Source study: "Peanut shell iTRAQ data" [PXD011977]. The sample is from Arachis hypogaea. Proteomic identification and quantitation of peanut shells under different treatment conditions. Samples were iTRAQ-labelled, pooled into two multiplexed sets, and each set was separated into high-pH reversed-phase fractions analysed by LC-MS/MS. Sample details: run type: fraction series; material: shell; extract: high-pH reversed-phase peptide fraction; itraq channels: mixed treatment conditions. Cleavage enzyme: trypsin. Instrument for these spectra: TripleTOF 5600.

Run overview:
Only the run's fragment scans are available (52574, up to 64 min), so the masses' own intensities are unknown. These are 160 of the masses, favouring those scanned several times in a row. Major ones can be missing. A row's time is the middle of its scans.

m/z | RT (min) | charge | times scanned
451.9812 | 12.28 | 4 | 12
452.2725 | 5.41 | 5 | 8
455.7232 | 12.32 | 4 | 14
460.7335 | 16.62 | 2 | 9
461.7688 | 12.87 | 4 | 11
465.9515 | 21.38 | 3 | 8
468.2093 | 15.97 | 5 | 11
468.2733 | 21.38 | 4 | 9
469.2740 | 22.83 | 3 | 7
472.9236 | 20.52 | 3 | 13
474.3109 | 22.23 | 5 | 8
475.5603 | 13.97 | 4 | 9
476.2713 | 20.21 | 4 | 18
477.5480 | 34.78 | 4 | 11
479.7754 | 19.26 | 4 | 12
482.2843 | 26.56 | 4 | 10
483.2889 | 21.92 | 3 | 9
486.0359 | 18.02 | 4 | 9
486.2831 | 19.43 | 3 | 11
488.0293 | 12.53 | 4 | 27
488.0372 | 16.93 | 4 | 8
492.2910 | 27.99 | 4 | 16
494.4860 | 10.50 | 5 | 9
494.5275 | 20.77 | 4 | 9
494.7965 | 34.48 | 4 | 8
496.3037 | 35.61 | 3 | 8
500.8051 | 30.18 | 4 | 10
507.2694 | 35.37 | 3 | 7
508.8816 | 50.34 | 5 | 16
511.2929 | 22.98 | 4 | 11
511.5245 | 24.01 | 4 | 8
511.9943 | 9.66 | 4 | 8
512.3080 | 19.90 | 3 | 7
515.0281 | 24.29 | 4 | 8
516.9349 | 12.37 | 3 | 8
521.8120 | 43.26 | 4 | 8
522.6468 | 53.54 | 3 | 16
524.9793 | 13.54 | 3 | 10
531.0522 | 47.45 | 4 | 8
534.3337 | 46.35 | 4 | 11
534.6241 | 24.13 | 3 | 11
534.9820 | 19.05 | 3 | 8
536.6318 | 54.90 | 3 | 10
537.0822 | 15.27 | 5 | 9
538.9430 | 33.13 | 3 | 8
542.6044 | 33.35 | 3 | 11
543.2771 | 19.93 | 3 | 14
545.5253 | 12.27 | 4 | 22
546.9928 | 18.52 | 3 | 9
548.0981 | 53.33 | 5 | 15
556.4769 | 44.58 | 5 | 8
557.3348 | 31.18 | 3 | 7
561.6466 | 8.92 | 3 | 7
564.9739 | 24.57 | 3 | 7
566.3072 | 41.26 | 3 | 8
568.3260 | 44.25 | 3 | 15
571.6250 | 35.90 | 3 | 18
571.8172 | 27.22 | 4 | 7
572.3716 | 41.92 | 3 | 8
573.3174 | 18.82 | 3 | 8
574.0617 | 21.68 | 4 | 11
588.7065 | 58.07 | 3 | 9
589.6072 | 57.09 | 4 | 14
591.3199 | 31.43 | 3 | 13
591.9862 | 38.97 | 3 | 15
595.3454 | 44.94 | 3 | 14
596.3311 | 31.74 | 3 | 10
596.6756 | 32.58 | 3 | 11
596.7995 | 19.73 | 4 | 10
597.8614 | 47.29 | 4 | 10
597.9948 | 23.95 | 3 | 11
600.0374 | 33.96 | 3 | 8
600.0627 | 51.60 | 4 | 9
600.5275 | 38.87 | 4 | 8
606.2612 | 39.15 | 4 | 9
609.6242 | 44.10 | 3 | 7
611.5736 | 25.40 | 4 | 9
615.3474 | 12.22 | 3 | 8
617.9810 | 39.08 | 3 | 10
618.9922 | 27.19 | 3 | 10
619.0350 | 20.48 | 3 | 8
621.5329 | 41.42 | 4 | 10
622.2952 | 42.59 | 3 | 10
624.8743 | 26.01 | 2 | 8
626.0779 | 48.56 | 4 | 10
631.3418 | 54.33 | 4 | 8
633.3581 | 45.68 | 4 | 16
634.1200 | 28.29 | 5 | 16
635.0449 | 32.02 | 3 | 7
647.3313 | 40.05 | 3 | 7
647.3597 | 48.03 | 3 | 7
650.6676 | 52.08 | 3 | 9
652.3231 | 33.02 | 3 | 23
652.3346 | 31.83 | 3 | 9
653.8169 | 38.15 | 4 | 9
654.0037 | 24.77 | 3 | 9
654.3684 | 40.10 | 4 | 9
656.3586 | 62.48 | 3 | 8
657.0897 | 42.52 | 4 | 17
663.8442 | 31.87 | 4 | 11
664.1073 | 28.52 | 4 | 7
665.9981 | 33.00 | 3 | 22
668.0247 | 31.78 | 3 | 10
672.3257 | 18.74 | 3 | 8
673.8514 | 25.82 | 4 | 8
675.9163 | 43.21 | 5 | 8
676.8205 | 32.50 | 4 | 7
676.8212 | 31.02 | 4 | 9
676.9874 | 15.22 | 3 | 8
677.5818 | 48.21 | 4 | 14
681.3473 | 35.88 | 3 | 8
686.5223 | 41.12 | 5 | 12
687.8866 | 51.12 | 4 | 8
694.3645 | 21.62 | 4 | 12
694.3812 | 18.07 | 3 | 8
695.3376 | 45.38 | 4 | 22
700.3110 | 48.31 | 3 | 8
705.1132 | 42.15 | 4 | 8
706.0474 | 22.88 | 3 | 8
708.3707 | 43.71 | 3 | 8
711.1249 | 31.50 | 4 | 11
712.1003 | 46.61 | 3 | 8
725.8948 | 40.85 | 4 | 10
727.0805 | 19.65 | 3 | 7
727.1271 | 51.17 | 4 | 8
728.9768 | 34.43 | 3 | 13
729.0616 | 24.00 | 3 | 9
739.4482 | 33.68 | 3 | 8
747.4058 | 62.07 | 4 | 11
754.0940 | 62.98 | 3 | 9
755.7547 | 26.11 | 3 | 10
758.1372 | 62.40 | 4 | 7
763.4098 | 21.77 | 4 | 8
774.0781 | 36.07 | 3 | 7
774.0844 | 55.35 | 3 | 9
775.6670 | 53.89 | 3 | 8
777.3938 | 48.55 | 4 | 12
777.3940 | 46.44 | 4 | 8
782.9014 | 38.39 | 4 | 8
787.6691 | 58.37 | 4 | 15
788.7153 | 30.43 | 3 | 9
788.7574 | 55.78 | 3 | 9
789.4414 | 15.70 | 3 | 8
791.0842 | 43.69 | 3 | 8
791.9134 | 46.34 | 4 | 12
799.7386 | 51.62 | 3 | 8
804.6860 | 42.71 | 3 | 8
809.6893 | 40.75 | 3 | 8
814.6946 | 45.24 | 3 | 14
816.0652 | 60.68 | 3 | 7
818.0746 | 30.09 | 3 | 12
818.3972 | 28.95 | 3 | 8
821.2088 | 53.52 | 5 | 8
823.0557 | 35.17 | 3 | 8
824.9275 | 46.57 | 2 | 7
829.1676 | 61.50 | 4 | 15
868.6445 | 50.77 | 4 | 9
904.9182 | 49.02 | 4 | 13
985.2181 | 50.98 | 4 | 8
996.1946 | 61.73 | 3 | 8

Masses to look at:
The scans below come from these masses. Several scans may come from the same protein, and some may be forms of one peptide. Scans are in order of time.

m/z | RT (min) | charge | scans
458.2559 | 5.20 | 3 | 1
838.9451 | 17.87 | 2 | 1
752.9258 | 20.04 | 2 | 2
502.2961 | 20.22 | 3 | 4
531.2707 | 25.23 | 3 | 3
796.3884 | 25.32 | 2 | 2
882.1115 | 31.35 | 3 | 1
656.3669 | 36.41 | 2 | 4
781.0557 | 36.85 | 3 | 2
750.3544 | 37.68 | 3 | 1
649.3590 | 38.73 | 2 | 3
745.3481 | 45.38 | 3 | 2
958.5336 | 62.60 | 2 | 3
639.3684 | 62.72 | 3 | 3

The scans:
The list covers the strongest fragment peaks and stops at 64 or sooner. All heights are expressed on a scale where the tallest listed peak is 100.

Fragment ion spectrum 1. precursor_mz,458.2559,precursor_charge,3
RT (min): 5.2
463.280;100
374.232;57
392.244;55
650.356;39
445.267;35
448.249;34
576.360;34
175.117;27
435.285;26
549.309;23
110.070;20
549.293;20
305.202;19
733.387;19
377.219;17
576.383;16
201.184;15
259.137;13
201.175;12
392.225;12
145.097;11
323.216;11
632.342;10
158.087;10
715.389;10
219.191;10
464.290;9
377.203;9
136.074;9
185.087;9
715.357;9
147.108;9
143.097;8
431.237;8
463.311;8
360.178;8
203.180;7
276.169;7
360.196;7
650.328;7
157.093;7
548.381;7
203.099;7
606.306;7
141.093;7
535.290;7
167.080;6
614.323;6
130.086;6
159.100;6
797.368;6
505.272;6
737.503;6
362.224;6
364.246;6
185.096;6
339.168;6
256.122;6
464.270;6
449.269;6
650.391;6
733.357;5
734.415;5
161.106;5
Labelled peaks:
175.117,y1
259.137,y2-NH3
276.169,y2
364.246,a1
377.219,y3
392.244,b1
435.285,a2
445.267,b2-H2O
448.249,y4
463.280,b2
548.381,a3
549.293,y5
576.360,b3
632.342,y6-H2O
650.356,y6
797.368,y7
Candidates, best first:
#1 (+304.21)-SAIM(+15.99)TTATTR (prob. 0.99)
Source protein: Subtilisin-like protease (Ahy_B04g073465, A0A444ZQF9)

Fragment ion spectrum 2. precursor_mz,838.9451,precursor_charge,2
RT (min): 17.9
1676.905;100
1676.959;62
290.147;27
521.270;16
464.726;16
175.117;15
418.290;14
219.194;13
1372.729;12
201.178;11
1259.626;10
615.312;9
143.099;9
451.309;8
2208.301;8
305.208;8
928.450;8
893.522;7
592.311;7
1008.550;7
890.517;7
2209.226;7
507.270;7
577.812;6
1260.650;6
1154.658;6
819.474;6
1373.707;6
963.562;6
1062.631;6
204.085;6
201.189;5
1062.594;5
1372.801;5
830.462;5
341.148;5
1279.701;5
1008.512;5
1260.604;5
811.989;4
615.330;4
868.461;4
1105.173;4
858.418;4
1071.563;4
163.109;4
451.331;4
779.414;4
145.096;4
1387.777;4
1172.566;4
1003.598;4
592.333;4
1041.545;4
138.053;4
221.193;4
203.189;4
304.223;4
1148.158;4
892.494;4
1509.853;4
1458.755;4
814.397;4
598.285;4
Labelled peaks:
175.117,y1
290.147,y2
418.290,b1
598.285,y5-NH3
615.312,y5
819.474,b5
830.462,parent-NH3++
858.418,y8
1062.594,b8
1071.563,y10
1259.626,y12
1387.777,b11
1676.905,parent
Candidates, best first:
#1 (+304.21)-LSTNVSGVPLDDR (prob. 0.99)
Source protein: 4-(cytidine 5'-diphospho)-2-C-methyl-D-erythritol kinase (Ahy_A08g037851, A0A445BS37)

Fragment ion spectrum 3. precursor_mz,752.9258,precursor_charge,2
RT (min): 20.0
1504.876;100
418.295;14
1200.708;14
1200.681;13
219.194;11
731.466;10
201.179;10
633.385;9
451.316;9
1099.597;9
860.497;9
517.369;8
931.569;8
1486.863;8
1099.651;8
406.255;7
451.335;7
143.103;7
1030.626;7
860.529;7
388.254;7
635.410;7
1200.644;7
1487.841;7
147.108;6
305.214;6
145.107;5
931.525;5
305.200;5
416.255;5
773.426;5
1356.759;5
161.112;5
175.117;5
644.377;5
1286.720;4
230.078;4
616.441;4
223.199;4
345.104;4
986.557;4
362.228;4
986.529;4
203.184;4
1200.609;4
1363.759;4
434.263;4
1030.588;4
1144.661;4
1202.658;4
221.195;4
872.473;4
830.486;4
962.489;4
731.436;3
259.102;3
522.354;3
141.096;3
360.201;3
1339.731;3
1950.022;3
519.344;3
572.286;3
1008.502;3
Labelled peaks:
175.117,y1
406.255,b1
416.255,y3
519.344,b2
633.385,b3
644.377,y5
773.426,y6
872.473,y7
986.529,y8
1099.597,y9
1200.644,b8-NH3
Candidates, best first:
#1 (+304.21)-TLNVEVEQLR (prob. 0.90)
Source protein: Uncharacterized protein (Ahy_A04g020783, A0A445DIH9)

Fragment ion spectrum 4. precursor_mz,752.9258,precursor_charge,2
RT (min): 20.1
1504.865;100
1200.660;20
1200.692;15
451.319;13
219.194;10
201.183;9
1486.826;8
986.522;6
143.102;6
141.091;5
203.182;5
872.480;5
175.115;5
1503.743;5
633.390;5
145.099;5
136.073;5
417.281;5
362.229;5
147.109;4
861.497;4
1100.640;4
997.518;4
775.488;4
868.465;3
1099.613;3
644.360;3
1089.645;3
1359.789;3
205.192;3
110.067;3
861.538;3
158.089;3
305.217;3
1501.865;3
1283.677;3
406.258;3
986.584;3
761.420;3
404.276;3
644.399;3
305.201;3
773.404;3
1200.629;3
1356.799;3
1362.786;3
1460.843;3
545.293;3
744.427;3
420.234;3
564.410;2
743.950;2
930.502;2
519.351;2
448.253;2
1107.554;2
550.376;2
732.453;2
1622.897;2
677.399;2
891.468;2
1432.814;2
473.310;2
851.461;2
Same precursor as scan 3 and at about the same time. The peaks in common include that scan's b1, b2, b3, y7, y8 and y9.
Labelled peaks:
158.089,y1-NH3
406.258,b1
519.351,b2
633.390,b3
644.360,y5
732.453,b4
744.427,parent-NH3++
773.404,y6
861.497,b5
872.480,y7
986.522,y8
1099.613,y9
1200.629,b8-NH3
1504.865,parent
Candidates, best first:
#1 (+304.21)-TLNVEVEQLR (prob. 0.90)
Source protein: Uncharacterized protein (Ahy_A04g020783, A0A445DIH9)

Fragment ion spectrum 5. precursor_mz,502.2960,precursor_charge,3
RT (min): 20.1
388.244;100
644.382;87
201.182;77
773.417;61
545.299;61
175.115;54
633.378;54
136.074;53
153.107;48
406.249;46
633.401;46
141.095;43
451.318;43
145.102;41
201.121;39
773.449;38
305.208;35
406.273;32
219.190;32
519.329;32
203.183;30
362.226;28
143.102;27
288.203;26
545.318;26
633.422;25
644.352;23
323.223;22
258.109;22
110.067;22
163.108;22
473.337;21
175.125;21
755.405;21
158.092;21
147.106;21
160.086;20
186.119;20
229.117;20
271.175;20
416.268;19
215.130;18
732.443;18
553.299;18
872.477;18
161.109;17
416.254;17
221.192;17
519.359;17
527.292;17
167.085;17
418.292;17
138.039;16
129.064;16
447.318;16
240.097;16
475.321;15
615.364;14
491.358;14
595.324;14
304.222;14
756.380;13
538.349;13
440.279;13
The same neutral mass as scan 3, at another charge and at about the same time. Shared peaks include scan 3's b3, y5, y6 and y7.
Labelled peaks:
158.092,y1-NH3
271.175,y2-NH3
288.203,y2
305.208,whole tag
416.268,y3
491.358,a2
527.292,y4-H2O
545.299,y4
633.378,b3
644.382,y5
732.443,b4
755.405,y6-H2O
756.380,y6-NH3
773.417,y6
872.477,y7
Candidates, best first:
#1 (+304.21)-TLNVEVEQLR (prob. 0.99)
Source protein: Uncharacterized protein (Ahy_A04g020783, A0A445DIH9)

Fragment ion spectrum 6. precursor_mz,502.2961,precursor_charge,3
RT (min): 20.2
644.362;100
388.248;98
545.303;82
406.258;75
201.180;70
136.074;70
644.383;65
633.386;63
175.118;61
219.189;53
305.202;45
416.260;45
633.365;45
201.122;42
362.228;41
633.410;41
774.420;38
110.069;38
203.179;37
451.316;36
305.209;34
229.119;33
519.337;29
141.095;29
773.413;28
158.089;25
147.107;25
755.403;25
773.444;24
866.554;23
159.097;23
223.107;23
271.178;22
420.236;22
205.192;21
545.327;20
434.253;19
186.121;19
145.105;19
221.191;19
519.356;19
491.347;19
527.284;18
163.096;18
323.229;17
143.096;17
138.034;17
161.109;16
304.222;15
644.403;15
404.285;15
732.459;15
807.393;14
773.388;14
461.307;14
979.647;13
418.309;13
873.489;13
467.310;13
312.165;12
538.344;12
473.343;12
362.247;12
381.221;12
The same precursor as scan 5 and at about the same time. Shared peaks include that scan's b3, b4, y3, y4 and y6.
Labelled peaks:
175.118,y1
271.178,y2-NH3
305.209,whole tag
406.258,b1
416.260,y3
491.347,a2
519.337,b2
545.303,y4
633.386,b3
732.459,b4
755.403,y6-H2O
773.413,y6
Candidates, best first:
#1 (+304.21)-TLNVEVEQLR (prob. 0.99)
Source protein: Uncharacterized protein (Ahy_A04g020783, A0A445DIH9)

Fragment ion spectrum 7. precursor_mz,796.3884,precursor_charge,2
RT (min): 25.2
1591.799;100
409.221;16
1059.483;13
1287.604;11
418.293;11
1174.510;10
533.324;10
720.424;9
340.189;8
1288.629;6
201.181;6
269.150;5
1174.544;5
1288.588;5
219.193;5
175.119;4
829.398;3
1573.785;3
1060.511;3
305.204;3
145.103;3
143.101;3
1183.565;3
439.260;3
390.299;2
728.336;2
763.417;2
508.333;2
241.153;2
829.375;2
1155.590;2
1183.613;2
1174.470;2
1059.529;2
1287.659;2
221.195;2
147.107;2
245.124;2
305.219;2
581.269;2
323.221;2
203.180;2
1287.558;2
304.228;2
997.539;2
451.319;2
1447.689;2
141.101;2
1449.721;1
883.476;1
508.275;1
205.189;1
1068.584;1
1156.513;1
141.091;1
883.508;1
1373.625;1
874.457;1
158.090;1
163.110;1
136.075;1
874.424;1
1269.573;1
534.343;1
Labelled peaks:
158.090,y1-NH3
175.119,y1
245.124,y2-NH3
390.299,a1
409.221,y3
418.293,b1
533.324,b2
581.269,y5
728.336,y6
763.417,b4
829.375,y7
1059.483,y9
1155.590,a8
1156.513,y10-H2O
1174.510,y10
1183.565,b8
1591.799,parent
Candidates, best first:
#1 (+304.21)-IDTETFGDFSR (prob. 0.99)
Source protein: Protein decapping 5 (Ahy_B04g072343, A0A444ZN50)

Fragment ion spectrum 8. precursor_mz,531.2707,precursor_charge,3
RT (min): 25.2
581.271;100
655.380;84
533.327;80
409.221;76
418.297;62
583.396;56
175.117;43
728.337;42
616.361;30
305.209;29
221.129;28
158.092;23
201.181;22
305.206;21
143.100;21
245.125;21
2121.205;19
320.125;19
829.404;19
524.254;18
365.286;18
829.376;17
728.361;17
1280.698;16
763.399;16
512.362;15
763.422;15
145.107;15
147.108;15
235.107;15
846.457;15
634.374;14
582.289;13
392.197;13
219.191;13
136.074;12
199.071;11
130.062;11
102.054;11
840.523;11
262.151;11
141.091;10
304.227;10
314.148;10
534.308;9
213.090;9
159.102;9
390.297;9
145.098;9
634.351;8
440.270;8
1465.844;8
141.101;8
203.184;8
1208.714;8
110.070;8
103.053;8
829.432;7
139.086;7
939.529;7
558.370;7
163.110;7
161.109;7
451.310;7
The same neutral mass as scan 7, at another charge and at about the same time. Recurring here: that scan's b1, b2, b4, y1, y3, y5, y6 and y7.
Labelled peaks:
158.092,y1-NH3
175.117,y1
235.107,int FS
245.125,y2-NH3
262.151,y2
320.125,int FGD
390.297,a1
392.197,y3-NH3
409.221,y3
418.297,b1
524.254,y4
533.327,b2
581.271,y5
616.361,b3-H2O
634.374,b3
728.337,y6
763.422,b4
829.376,y7
846.457,b5-H2O
Candidates, best first:
#1 (+304.21)-IDTETFGDFSR (prob. 0.99)
Source protein: Protein decapping 5 (Ahy_B04g072343, A0A444ZN50)

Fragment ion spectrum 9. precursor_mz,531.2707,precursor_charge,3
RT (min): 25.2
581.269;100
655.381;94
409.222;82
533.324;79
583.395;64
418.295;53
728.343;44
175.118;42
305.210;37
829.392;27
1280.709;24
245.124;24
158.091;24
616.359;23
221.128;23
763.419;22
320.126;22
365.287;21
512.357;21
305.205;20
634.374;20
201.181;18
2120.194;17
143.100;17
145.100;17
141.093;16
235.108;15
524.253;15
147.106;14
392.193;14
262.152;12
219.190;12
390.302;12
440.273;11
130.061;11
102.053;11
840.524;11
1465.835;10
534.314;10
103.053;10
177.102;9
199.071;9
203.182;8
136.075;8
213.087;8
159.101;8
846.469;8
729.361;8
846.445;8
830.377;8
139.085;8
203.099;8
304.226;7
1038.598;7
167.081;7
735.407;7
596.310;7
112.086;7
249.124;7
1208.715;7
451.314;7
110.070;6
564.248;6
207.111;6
Same precursor as scan 8 and at about the same time. Shared peaks include that scan's b4, y1, y2, y3, y4, y5, y6 and y7.
Labelled peaks:
112.086,imm(R-NH3)
158.091,y1-NH3
175.118,y1
221.128,int TF-CO
235.108,int FS
245.124,y2-NH3
249.124,int TF
262.152,y2
320.126,int FGD
390.302,a1
392.193,y3-NH3
409.222,y3
418.295,b1
524.253,y4
533.324,b2
564.248,y5-NH3
581.269,y5
616.359,b3-H2O
634.374,b3
728.343,y6
763.419,b4
829.392,y7
846.445,b5-H2O
Candidates, best first:
#1 (+304.21)-IDTETFGDFSR (prob. 0.99)
Source protein: Protein decapping 5 (Ahy_B04g072343, A0A444ZN50)

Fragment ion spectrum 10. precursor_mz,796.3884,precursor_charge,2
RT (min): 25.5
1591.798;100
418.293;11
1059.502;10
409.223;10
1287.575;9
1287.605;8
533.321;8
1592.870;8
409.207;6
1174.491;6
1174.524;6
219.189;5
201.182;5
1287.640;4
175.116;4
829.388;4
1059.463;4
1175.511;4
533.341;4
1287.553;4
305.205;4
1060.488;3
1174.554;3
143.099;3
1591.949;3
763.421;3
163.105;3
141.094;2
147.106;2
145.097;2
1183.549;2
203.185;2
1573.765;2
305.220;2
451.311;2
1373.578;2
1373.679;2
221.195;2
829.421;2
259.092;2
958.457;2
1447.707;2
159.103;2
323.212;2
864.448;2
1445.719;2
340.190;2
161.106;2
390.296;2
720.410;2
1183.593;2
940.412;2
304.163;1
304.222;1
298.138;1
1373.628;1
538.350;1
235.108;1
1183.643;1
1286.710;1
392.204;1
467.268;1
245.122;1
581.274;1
Same precursor as scan 7 and at about the same time. Shared peaks include scan 7's b2, b4, y1, y3, y5, y7, y9 and y10.
Labelled peaks:
175.116,y1
245.122,y2-NH3
390.296,a1
409.223,y3
418.293,b1
533.321,b2
581.274,y5
763.421,b4
829.388,y7
864.448,b5
940.412,y8-H2O
1059.463,y9
1174.491,y10
1183.593,b8
Candidates, best first:
#1 (+304.21)-IDTETFGDFSR (prob. 0.99)
Source protein: Protein decapping 5 (Ahy_B04g072343, A0A444ZN50)

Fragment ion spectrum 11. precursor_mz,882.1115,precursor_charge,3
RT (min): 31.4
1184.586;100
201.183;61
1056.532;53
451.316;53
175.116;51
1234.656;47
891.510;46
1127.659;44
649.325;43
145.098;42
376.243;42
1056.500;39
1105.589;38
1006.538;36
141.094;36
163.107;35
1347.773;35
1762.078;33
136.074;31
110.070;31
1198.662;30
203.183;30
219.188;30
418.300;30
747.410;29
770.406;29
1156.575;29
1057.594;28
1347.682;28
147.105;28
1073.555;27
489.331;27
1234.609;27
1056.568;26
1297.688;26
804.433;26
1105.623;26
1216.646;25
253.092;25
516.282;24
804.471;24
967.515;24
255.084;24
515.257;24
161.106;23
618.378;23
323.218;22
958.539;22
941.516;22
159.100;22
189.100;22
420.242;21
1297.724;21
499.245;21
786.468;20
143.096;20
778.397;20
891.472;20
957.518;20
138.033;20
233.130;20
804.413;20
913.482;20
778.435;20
Labelled peaks:
110.070,imm(H)
175.116,y1
376.243,b1
489.331,b2
618.378,b3
649.325,b9++
747.410,b4
770.406,b11++
778.397,y7
804.433,b5
891.472,y8
941.516,b6
1056.532,b7
1105.589,y10
1156.575,a8
1184.586,b8
1234.609,y11
1297.688,b9
1347.682,y12
Candidates, best first:
#1 (+304.21)-ALEEGHDQLLEVDLSTNSITR (prob. 0.99)
Source protein: WPP domain-containing protein (Ahy_A02g008116, A0A445EE22)

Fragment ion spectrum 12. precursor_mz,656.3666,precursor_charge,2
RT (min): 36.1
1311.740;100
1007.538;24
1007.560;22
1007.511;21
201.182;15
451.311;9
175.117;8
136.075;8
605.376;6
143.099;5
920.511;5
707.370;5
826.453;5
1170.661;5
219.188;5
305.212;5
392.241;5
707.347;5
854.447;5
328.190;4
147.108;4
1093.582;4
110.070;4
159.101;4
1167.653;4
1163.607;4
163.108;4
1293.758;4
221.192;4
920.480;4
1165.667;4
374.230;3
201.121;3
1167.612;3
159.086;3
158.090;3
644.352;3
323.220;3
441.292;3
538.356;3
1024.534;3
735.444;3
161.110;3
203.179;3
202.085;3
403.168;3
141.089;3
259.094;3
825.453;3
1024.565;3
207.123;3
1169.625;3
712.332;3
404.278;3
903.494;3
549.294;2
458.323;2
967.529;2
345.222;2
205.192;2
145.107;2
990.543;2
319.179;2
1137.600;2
Labelled peaks:
158.090,y1-NH3
175.117,y1
305.212,whole tag
345.222,y3
392.241,b1
605.376,y5
707.370,b3
854.447,b4
920.511,y7
967.529,b5
1024.534,b6
1311.740,parent
Candidates, best first:
#1 (+304.21)-SWEFLGLR (prob. 0.90)
Source protein: Subtilisin-like protease (Ahy_B04g073465, A0A444ZQF9)

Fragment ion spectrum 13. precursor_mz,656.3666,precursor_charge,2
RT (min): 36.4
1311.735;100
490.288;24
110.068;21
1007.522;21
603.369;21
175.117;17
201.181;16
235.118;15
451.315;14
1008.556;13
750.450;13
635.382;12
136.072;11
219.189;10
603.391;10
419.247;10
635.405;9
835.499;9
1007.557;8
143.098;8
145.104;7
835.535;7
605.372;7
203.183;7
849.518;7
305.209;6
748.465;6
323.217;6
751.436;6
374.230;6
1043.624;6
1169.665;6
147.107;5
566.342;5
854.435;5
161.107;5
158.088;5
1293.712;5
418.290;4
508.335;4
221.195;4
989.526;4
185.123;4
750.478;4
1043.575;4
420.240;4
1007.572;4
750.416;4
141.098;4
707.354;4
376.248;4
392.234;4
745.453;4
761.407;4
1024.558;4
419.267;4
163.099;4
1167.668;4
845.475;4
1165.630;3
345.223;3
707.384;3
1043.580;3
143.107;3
The same precursor as scan 12 and at about the same time. Shared peaks include that scan's b3, b4, y1, y3 and y5.
Labelled peaks:
175.117,y1
305.209,whole tag
345.223,y3
605.372,y5
707.354,b3
854.435,b4
1024.558,b6
1311.735,parent
Candidates, best first:
#1 (+304.21)-SWEFLGLR (prob. 0.90)
Source protein: Subtilisin-like protease (Ahy_B04g073465, A0A444ZQF9)

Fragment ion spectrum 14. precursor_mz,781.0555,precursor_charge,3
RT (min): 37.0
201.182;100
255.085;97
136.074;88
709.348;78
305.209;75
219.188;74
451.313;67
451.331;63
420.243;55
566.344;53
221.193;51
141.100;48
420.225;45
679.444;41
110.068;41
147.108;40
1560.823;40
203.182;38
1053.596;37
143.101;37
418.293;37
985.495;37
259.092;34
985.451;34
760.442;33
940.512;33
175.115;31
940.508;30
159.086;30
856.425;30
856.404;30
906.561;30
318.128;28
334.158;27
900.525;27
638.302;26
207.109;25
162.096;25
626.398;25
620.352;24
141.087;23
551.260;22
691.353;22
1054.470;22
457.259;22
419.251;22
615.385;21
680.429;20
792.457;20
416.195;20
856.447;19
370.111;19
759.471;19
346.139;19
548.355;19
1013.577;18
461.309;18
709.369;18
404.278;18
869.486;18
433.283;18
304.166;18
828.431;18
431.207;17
Labelled peaks:
420.243,b1
451.313,y1
566.344,y2
638.302,b3
709.348,b4
856.425,b5
906.561,y6
985.451,b6
1054.470,b7-H2O
Candidates, best first:
#1 (+304.21)-DMSAFESESFGAVIDK(+304.21) (prob. 0.99)
Source protein: Methyltransferase type 11 domain-containing protein (Ahy_B04g070431, A0A444ZH07)

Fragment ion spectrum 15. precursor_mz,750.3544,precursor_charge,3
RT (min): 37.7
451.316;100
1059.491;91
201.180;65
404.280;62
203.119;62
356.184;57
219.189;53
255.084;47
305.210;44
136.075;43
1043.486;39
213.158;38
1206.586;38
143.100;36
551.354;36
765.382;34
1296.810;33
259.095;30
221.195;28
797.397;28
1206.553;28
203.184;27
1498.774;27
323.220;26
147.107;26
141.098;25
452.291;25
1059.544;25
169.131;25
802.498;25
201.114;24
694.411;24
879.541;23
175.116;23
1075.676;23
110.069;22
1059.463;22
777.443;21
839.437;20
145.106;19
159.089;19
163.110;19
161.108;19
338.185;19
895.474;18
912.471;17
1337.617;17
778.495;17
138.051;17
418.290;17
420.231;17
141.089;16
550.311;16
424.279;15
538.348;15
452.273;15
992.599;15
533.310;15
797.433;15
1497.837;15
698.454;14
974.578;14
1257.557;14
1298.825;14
Labelled peaks:
305.210,whole tag
424.279,a1
451.316,y1
452.273,b1
694.411,y3
777.443,y4-CH4SO
797.397,b4
912.471,y5
1059.491,b6
1206.553,b7
1337.617,b8
Candidates, best first:
#1 (+304.21)-FTEDFDFMAM(+15.99)NEK(+304.21) (prob. 0.98)
Source protein: Protein decapping 5 (Ahy_B04g072343, A0A444ZN50)

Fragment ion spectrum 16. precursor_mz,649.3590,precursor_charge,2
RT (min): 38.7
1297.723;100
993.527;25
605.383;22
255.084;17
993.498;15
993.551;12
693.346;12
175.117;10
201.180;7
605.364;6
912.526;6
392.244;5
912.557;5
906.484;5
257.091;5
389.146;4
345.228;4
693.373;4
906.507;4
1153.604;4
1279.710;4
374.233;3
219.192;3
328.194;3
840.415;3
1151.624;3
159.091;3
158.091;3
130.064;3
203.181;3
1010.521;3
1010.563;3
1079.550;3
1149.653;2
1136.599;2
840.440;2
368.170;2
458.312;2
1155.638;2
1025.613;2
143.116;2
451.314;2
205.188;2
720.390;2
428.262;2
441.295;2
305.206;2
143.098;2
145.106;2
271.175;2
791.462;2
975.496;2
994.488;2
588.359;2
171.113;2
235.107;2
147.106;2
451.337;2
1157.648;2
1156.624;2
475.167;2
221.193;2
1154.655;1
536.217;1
Labelled peaks:
158.091,y1-NH3
159.091,imm(W)
175.117,y1
271.175,y2-NH3
328.194,y3-NH3
345.228,y3
392.244,b1
458.312,y4
588.359,y5-NH3
605.383,y5
693.346,b3
720.390,y6
840.415,b4
906.484,y7
1010.521,b6
1297.723,parent
Candidates, best first:
#1 (+304.21)-SWDFLGLR (prob. 0.99)
Source protein: a variant or close relative of Subtilisin-like protease (Ahy_B04g073465, A0A444ZQF9)

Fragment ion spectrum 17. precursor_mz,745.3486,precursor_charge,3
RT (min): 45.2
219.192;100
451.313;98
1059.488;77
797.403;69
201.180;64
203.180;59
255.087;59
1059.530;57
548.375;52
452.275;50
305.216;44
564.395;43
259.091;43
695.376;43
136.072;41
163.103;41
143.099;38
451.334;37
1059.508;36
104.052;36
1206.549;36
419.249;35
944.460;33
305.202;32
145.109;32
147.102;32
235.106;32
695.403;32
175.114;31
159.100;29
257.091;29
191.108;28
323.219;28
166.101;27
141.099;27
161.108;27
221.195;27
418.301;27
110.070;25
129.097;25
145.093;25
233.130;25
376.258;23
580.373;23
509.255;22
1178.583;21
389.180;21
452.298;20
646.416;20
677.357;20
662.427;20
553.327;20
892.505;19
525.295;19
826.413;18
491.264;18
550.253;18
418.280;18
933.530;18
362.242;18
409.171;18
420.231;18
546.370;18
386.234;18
Compared with scan 15, the neutral mass is about 15.02 Da lighter. Recurring here: that scan's b1, b4, b6, b7 and y1.
Labelled peaks:
104.052,imm(M)
451.313,y1
452.275,b1
553.327,b2
677.357,y3-H2O
695.376,y3
797.403,b4
826.413,y4
944.460,b5
1059.488,b6
1206.549,b7
Candidates, best first:
#1 (+304.21)-FTEDFDFMAMN(+0.98)EK(+304.21) (prob. 0.90)
Source protein: Protein decapping 5 (Ahy_B04g072343, A0A444ZN50)

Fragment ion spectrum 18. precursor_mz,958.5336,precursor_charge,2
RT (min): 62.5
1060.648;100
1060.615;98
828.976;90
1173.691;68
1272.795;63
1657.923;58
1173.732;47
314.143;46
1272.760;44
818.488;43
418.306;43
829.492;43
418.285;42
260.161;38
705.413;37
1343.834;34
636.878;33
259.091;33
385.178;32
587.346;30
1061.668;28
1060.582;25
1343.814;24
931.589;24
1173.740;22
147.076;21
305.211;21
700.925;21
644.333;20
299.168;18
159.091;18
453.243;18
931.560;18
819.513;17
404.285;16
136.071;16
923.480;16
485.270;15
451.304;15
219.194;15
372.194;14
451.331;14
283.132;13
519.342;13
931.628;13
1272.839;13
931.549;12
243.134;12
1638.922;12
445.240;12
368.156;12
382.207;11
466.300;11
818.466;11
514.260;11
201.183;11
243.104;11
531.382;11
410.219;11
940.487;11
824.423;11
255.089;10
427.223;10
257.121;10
Labelled peaks:
147.076,y1
243.134,y2-NH3
257.121,int ANA
260.161,y2
299.168,int NAL
305.211,whole tag
314.143,int AGAN
445.240,y4
519.342,b2
644.333,y7
705.413,b4
818.488,b5
931.589,b6
1060.615,b7
1173.691,b8
1272.760,b9
1343.814,b10
1638.922,b14-H2O
Candidates, best first:
#1 (+304.21)-ITGEILEIVAGANALQ (prob. 0.99)
Source protein: F-ATPase gamma subunit (Ahy_A04g021217, A0A445DJL9)

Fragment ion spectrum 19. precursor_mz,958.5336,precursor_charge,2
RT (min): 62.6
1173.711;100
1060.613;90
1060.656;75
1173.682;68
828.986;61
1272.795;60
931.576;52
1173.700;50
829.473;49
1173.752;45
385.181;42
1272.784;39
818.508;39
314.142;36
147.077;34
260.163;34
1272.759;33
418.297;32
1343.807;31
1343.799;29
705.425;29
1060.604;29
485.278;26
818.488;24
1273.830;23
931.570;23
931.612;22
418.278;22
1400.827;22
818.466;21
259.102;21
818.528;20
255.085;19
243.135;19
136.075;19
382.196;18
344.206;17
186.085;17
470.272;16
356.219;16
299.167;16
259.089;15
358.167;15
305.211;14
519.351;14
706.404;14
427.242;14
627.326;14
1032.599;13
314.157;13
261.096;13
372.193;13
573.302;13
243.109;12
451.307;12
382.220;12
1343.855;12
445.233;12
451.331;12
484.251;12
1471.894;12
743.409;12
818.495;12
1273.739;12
Same precursor as scan 18 and at about the same time. The peaks in common include that scan's b6, b7, b8, b9, b10, y1, y2 and y4.
Labelled peaks:
147.077,y1
243.109,int GAN
243.135,y2-NH3
260.163,y2
305.211,whole tag
356.219,int EIL
418.297,b1
445.233,y4
519.351,b2
573.302,y6
743.409,y8
818.495,b5
931.576,b6
1060.613,b7
1173.700,b8
1272.784,b9
1343.807,b10
1400.827,b11
1471.894,b12
Candidates, best first:
#1 (+304.21)-ITGEILEIVAGANALQ (prob. 0.99)
Source protein: F-ATPase gamma subunit (Ahy_A04g021217, A0A445DJL9)

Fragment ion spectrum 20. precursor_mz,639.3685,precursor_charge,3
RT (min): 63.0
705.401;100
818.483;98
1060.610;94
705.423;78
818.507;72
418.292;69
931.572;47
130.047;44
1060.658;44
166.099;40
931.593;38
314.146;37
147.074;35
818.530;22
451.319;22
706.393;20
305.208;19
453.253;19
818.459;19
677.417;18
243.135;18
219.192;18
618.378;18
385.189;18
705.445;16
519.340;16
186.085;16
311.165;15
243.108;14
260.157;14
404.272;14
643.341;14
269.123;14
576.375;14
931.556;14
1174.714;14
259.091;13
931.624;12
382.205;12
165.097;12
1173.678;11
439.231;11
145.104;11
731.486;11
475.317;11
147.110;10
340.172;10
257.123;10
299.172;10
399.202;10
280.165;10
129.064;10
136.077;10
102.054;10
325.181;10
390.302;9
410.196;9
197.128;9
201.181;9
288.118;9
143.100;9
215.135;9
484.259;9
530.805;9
The same neutral mass as scan 18, at another charge. The peaks in common include scan 18's b2, b4, b5, b6, b7, b8, y1 and y2.
Labelled peaks:
102.054,imm(E)
129.064,y1-H2O
130.047,y1-NH3
147.074,y1
243.108,int GAN
243.135,y2-NH3
257.123,int ANA
260.157,y2
288.118,int TGE
305.208,whole tag
390.302,a1
418.292,b1
519.340,b2
705.401,b4
818.483,b5
931.572,b6
1060.610,b7
1173.678,b8
Candidates, best first:
#1 (+304.21)-ITGEILEIVAGANALQ (prob. 0.99)
Source protein: F-ATPase gamma subunit (Ahy_A04g021217, A0A445DJL9)

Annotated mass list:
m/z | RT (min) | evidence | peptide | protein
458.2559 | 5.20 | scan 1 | (+304.21)-SAIM(+15.99)TTATTR | Subtilisin-like protease (A0A444ZQF9)
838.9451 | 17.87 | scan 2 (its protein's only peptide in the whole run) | (+304.21)-LSTNVSGVPLDDR | 4-(cytidine 5'-diphospho)-2-C-methyl-D-erythritol kinase (A0A445BS37) (rests on one peptide)
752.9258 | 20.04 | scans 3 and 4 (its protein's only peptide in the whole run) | (+304.21)-TLNVEVEQLR | Uncharacterized protein (A0A445DIH9) (rests on one peptide)
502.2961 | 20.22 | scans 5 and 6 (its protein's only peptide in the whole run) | (+304.21)-TLNVEVEQLR | Uncharacterized protein (A0A445DIH9) (rests on one peptide)
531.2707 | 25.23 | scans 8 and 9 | (+304.21)-IDTETFGDFSR | Protein decapping 5 (A0A444ZN50)
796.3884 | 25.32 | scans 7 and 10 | (+304.21)-IDTETFGDFSR | Protein decapping 5 (A0A444ZN50)
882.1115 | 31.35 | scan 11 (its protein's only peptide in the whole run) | (+304.21)-ALEEGHDQLLEVDLSTNSITR | WPP domain-containing protein (A0A445EE22) (rests on one peptide)
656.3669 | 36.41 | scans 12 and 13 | (+304.21)-SWEFLGLR | Subtilisin-like protease (A0A444ZQF9)
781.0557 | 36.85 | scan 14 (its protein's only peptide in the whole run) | (+304.21)-DMSAFESESFGAVIDK(+304.21) | Methyltransferase type 11 domain-containing protein (A0A444ZH07) (rests on one peptide)
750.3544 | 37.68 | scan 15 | (+304.21)-FTEDFDFMAM(+15.99)NEK(+304.21) | Protein decapping 5 (A0A444ZN50)
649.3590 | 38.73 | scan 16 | (+304.21)-SWDFLGLR | a variant or close relative of Subtilisin-like protease (A0A444ZQF9)
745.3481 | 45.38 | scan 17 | (+304.21)-FTEDFDFMAMN(+0.98)EK(+304.21) | Protein decapping 5 (A0A444ZN50)
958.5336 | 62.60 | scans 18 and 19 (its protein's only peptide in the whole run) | (+304.21)-ITGEILEIVAGANALQ | F-ATPase gamma subunit (A0A445DJL9) (rests on one peptide)
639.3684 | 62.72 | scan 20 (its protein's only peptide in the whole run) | (+304.21)-ITGEILEIVAGANALQ | F-ATPase gamma subunit (A0A445DJL9) (rests on one peptide)

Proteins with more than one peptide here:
- Scans 1, 12, 13 and 16: 3 peptides of Subtilisin-like protease (Ahy_B04g073465, A0A444ZQF9) or of its close relatives.
- Scans 7, 8, 9, 10, 15 and 17: 2 peptides of Protein decapping 5 (Ahy_B04g072343, A0A444ZN50). These scans cover residues 497-509 and 589-599 of its 642 residues.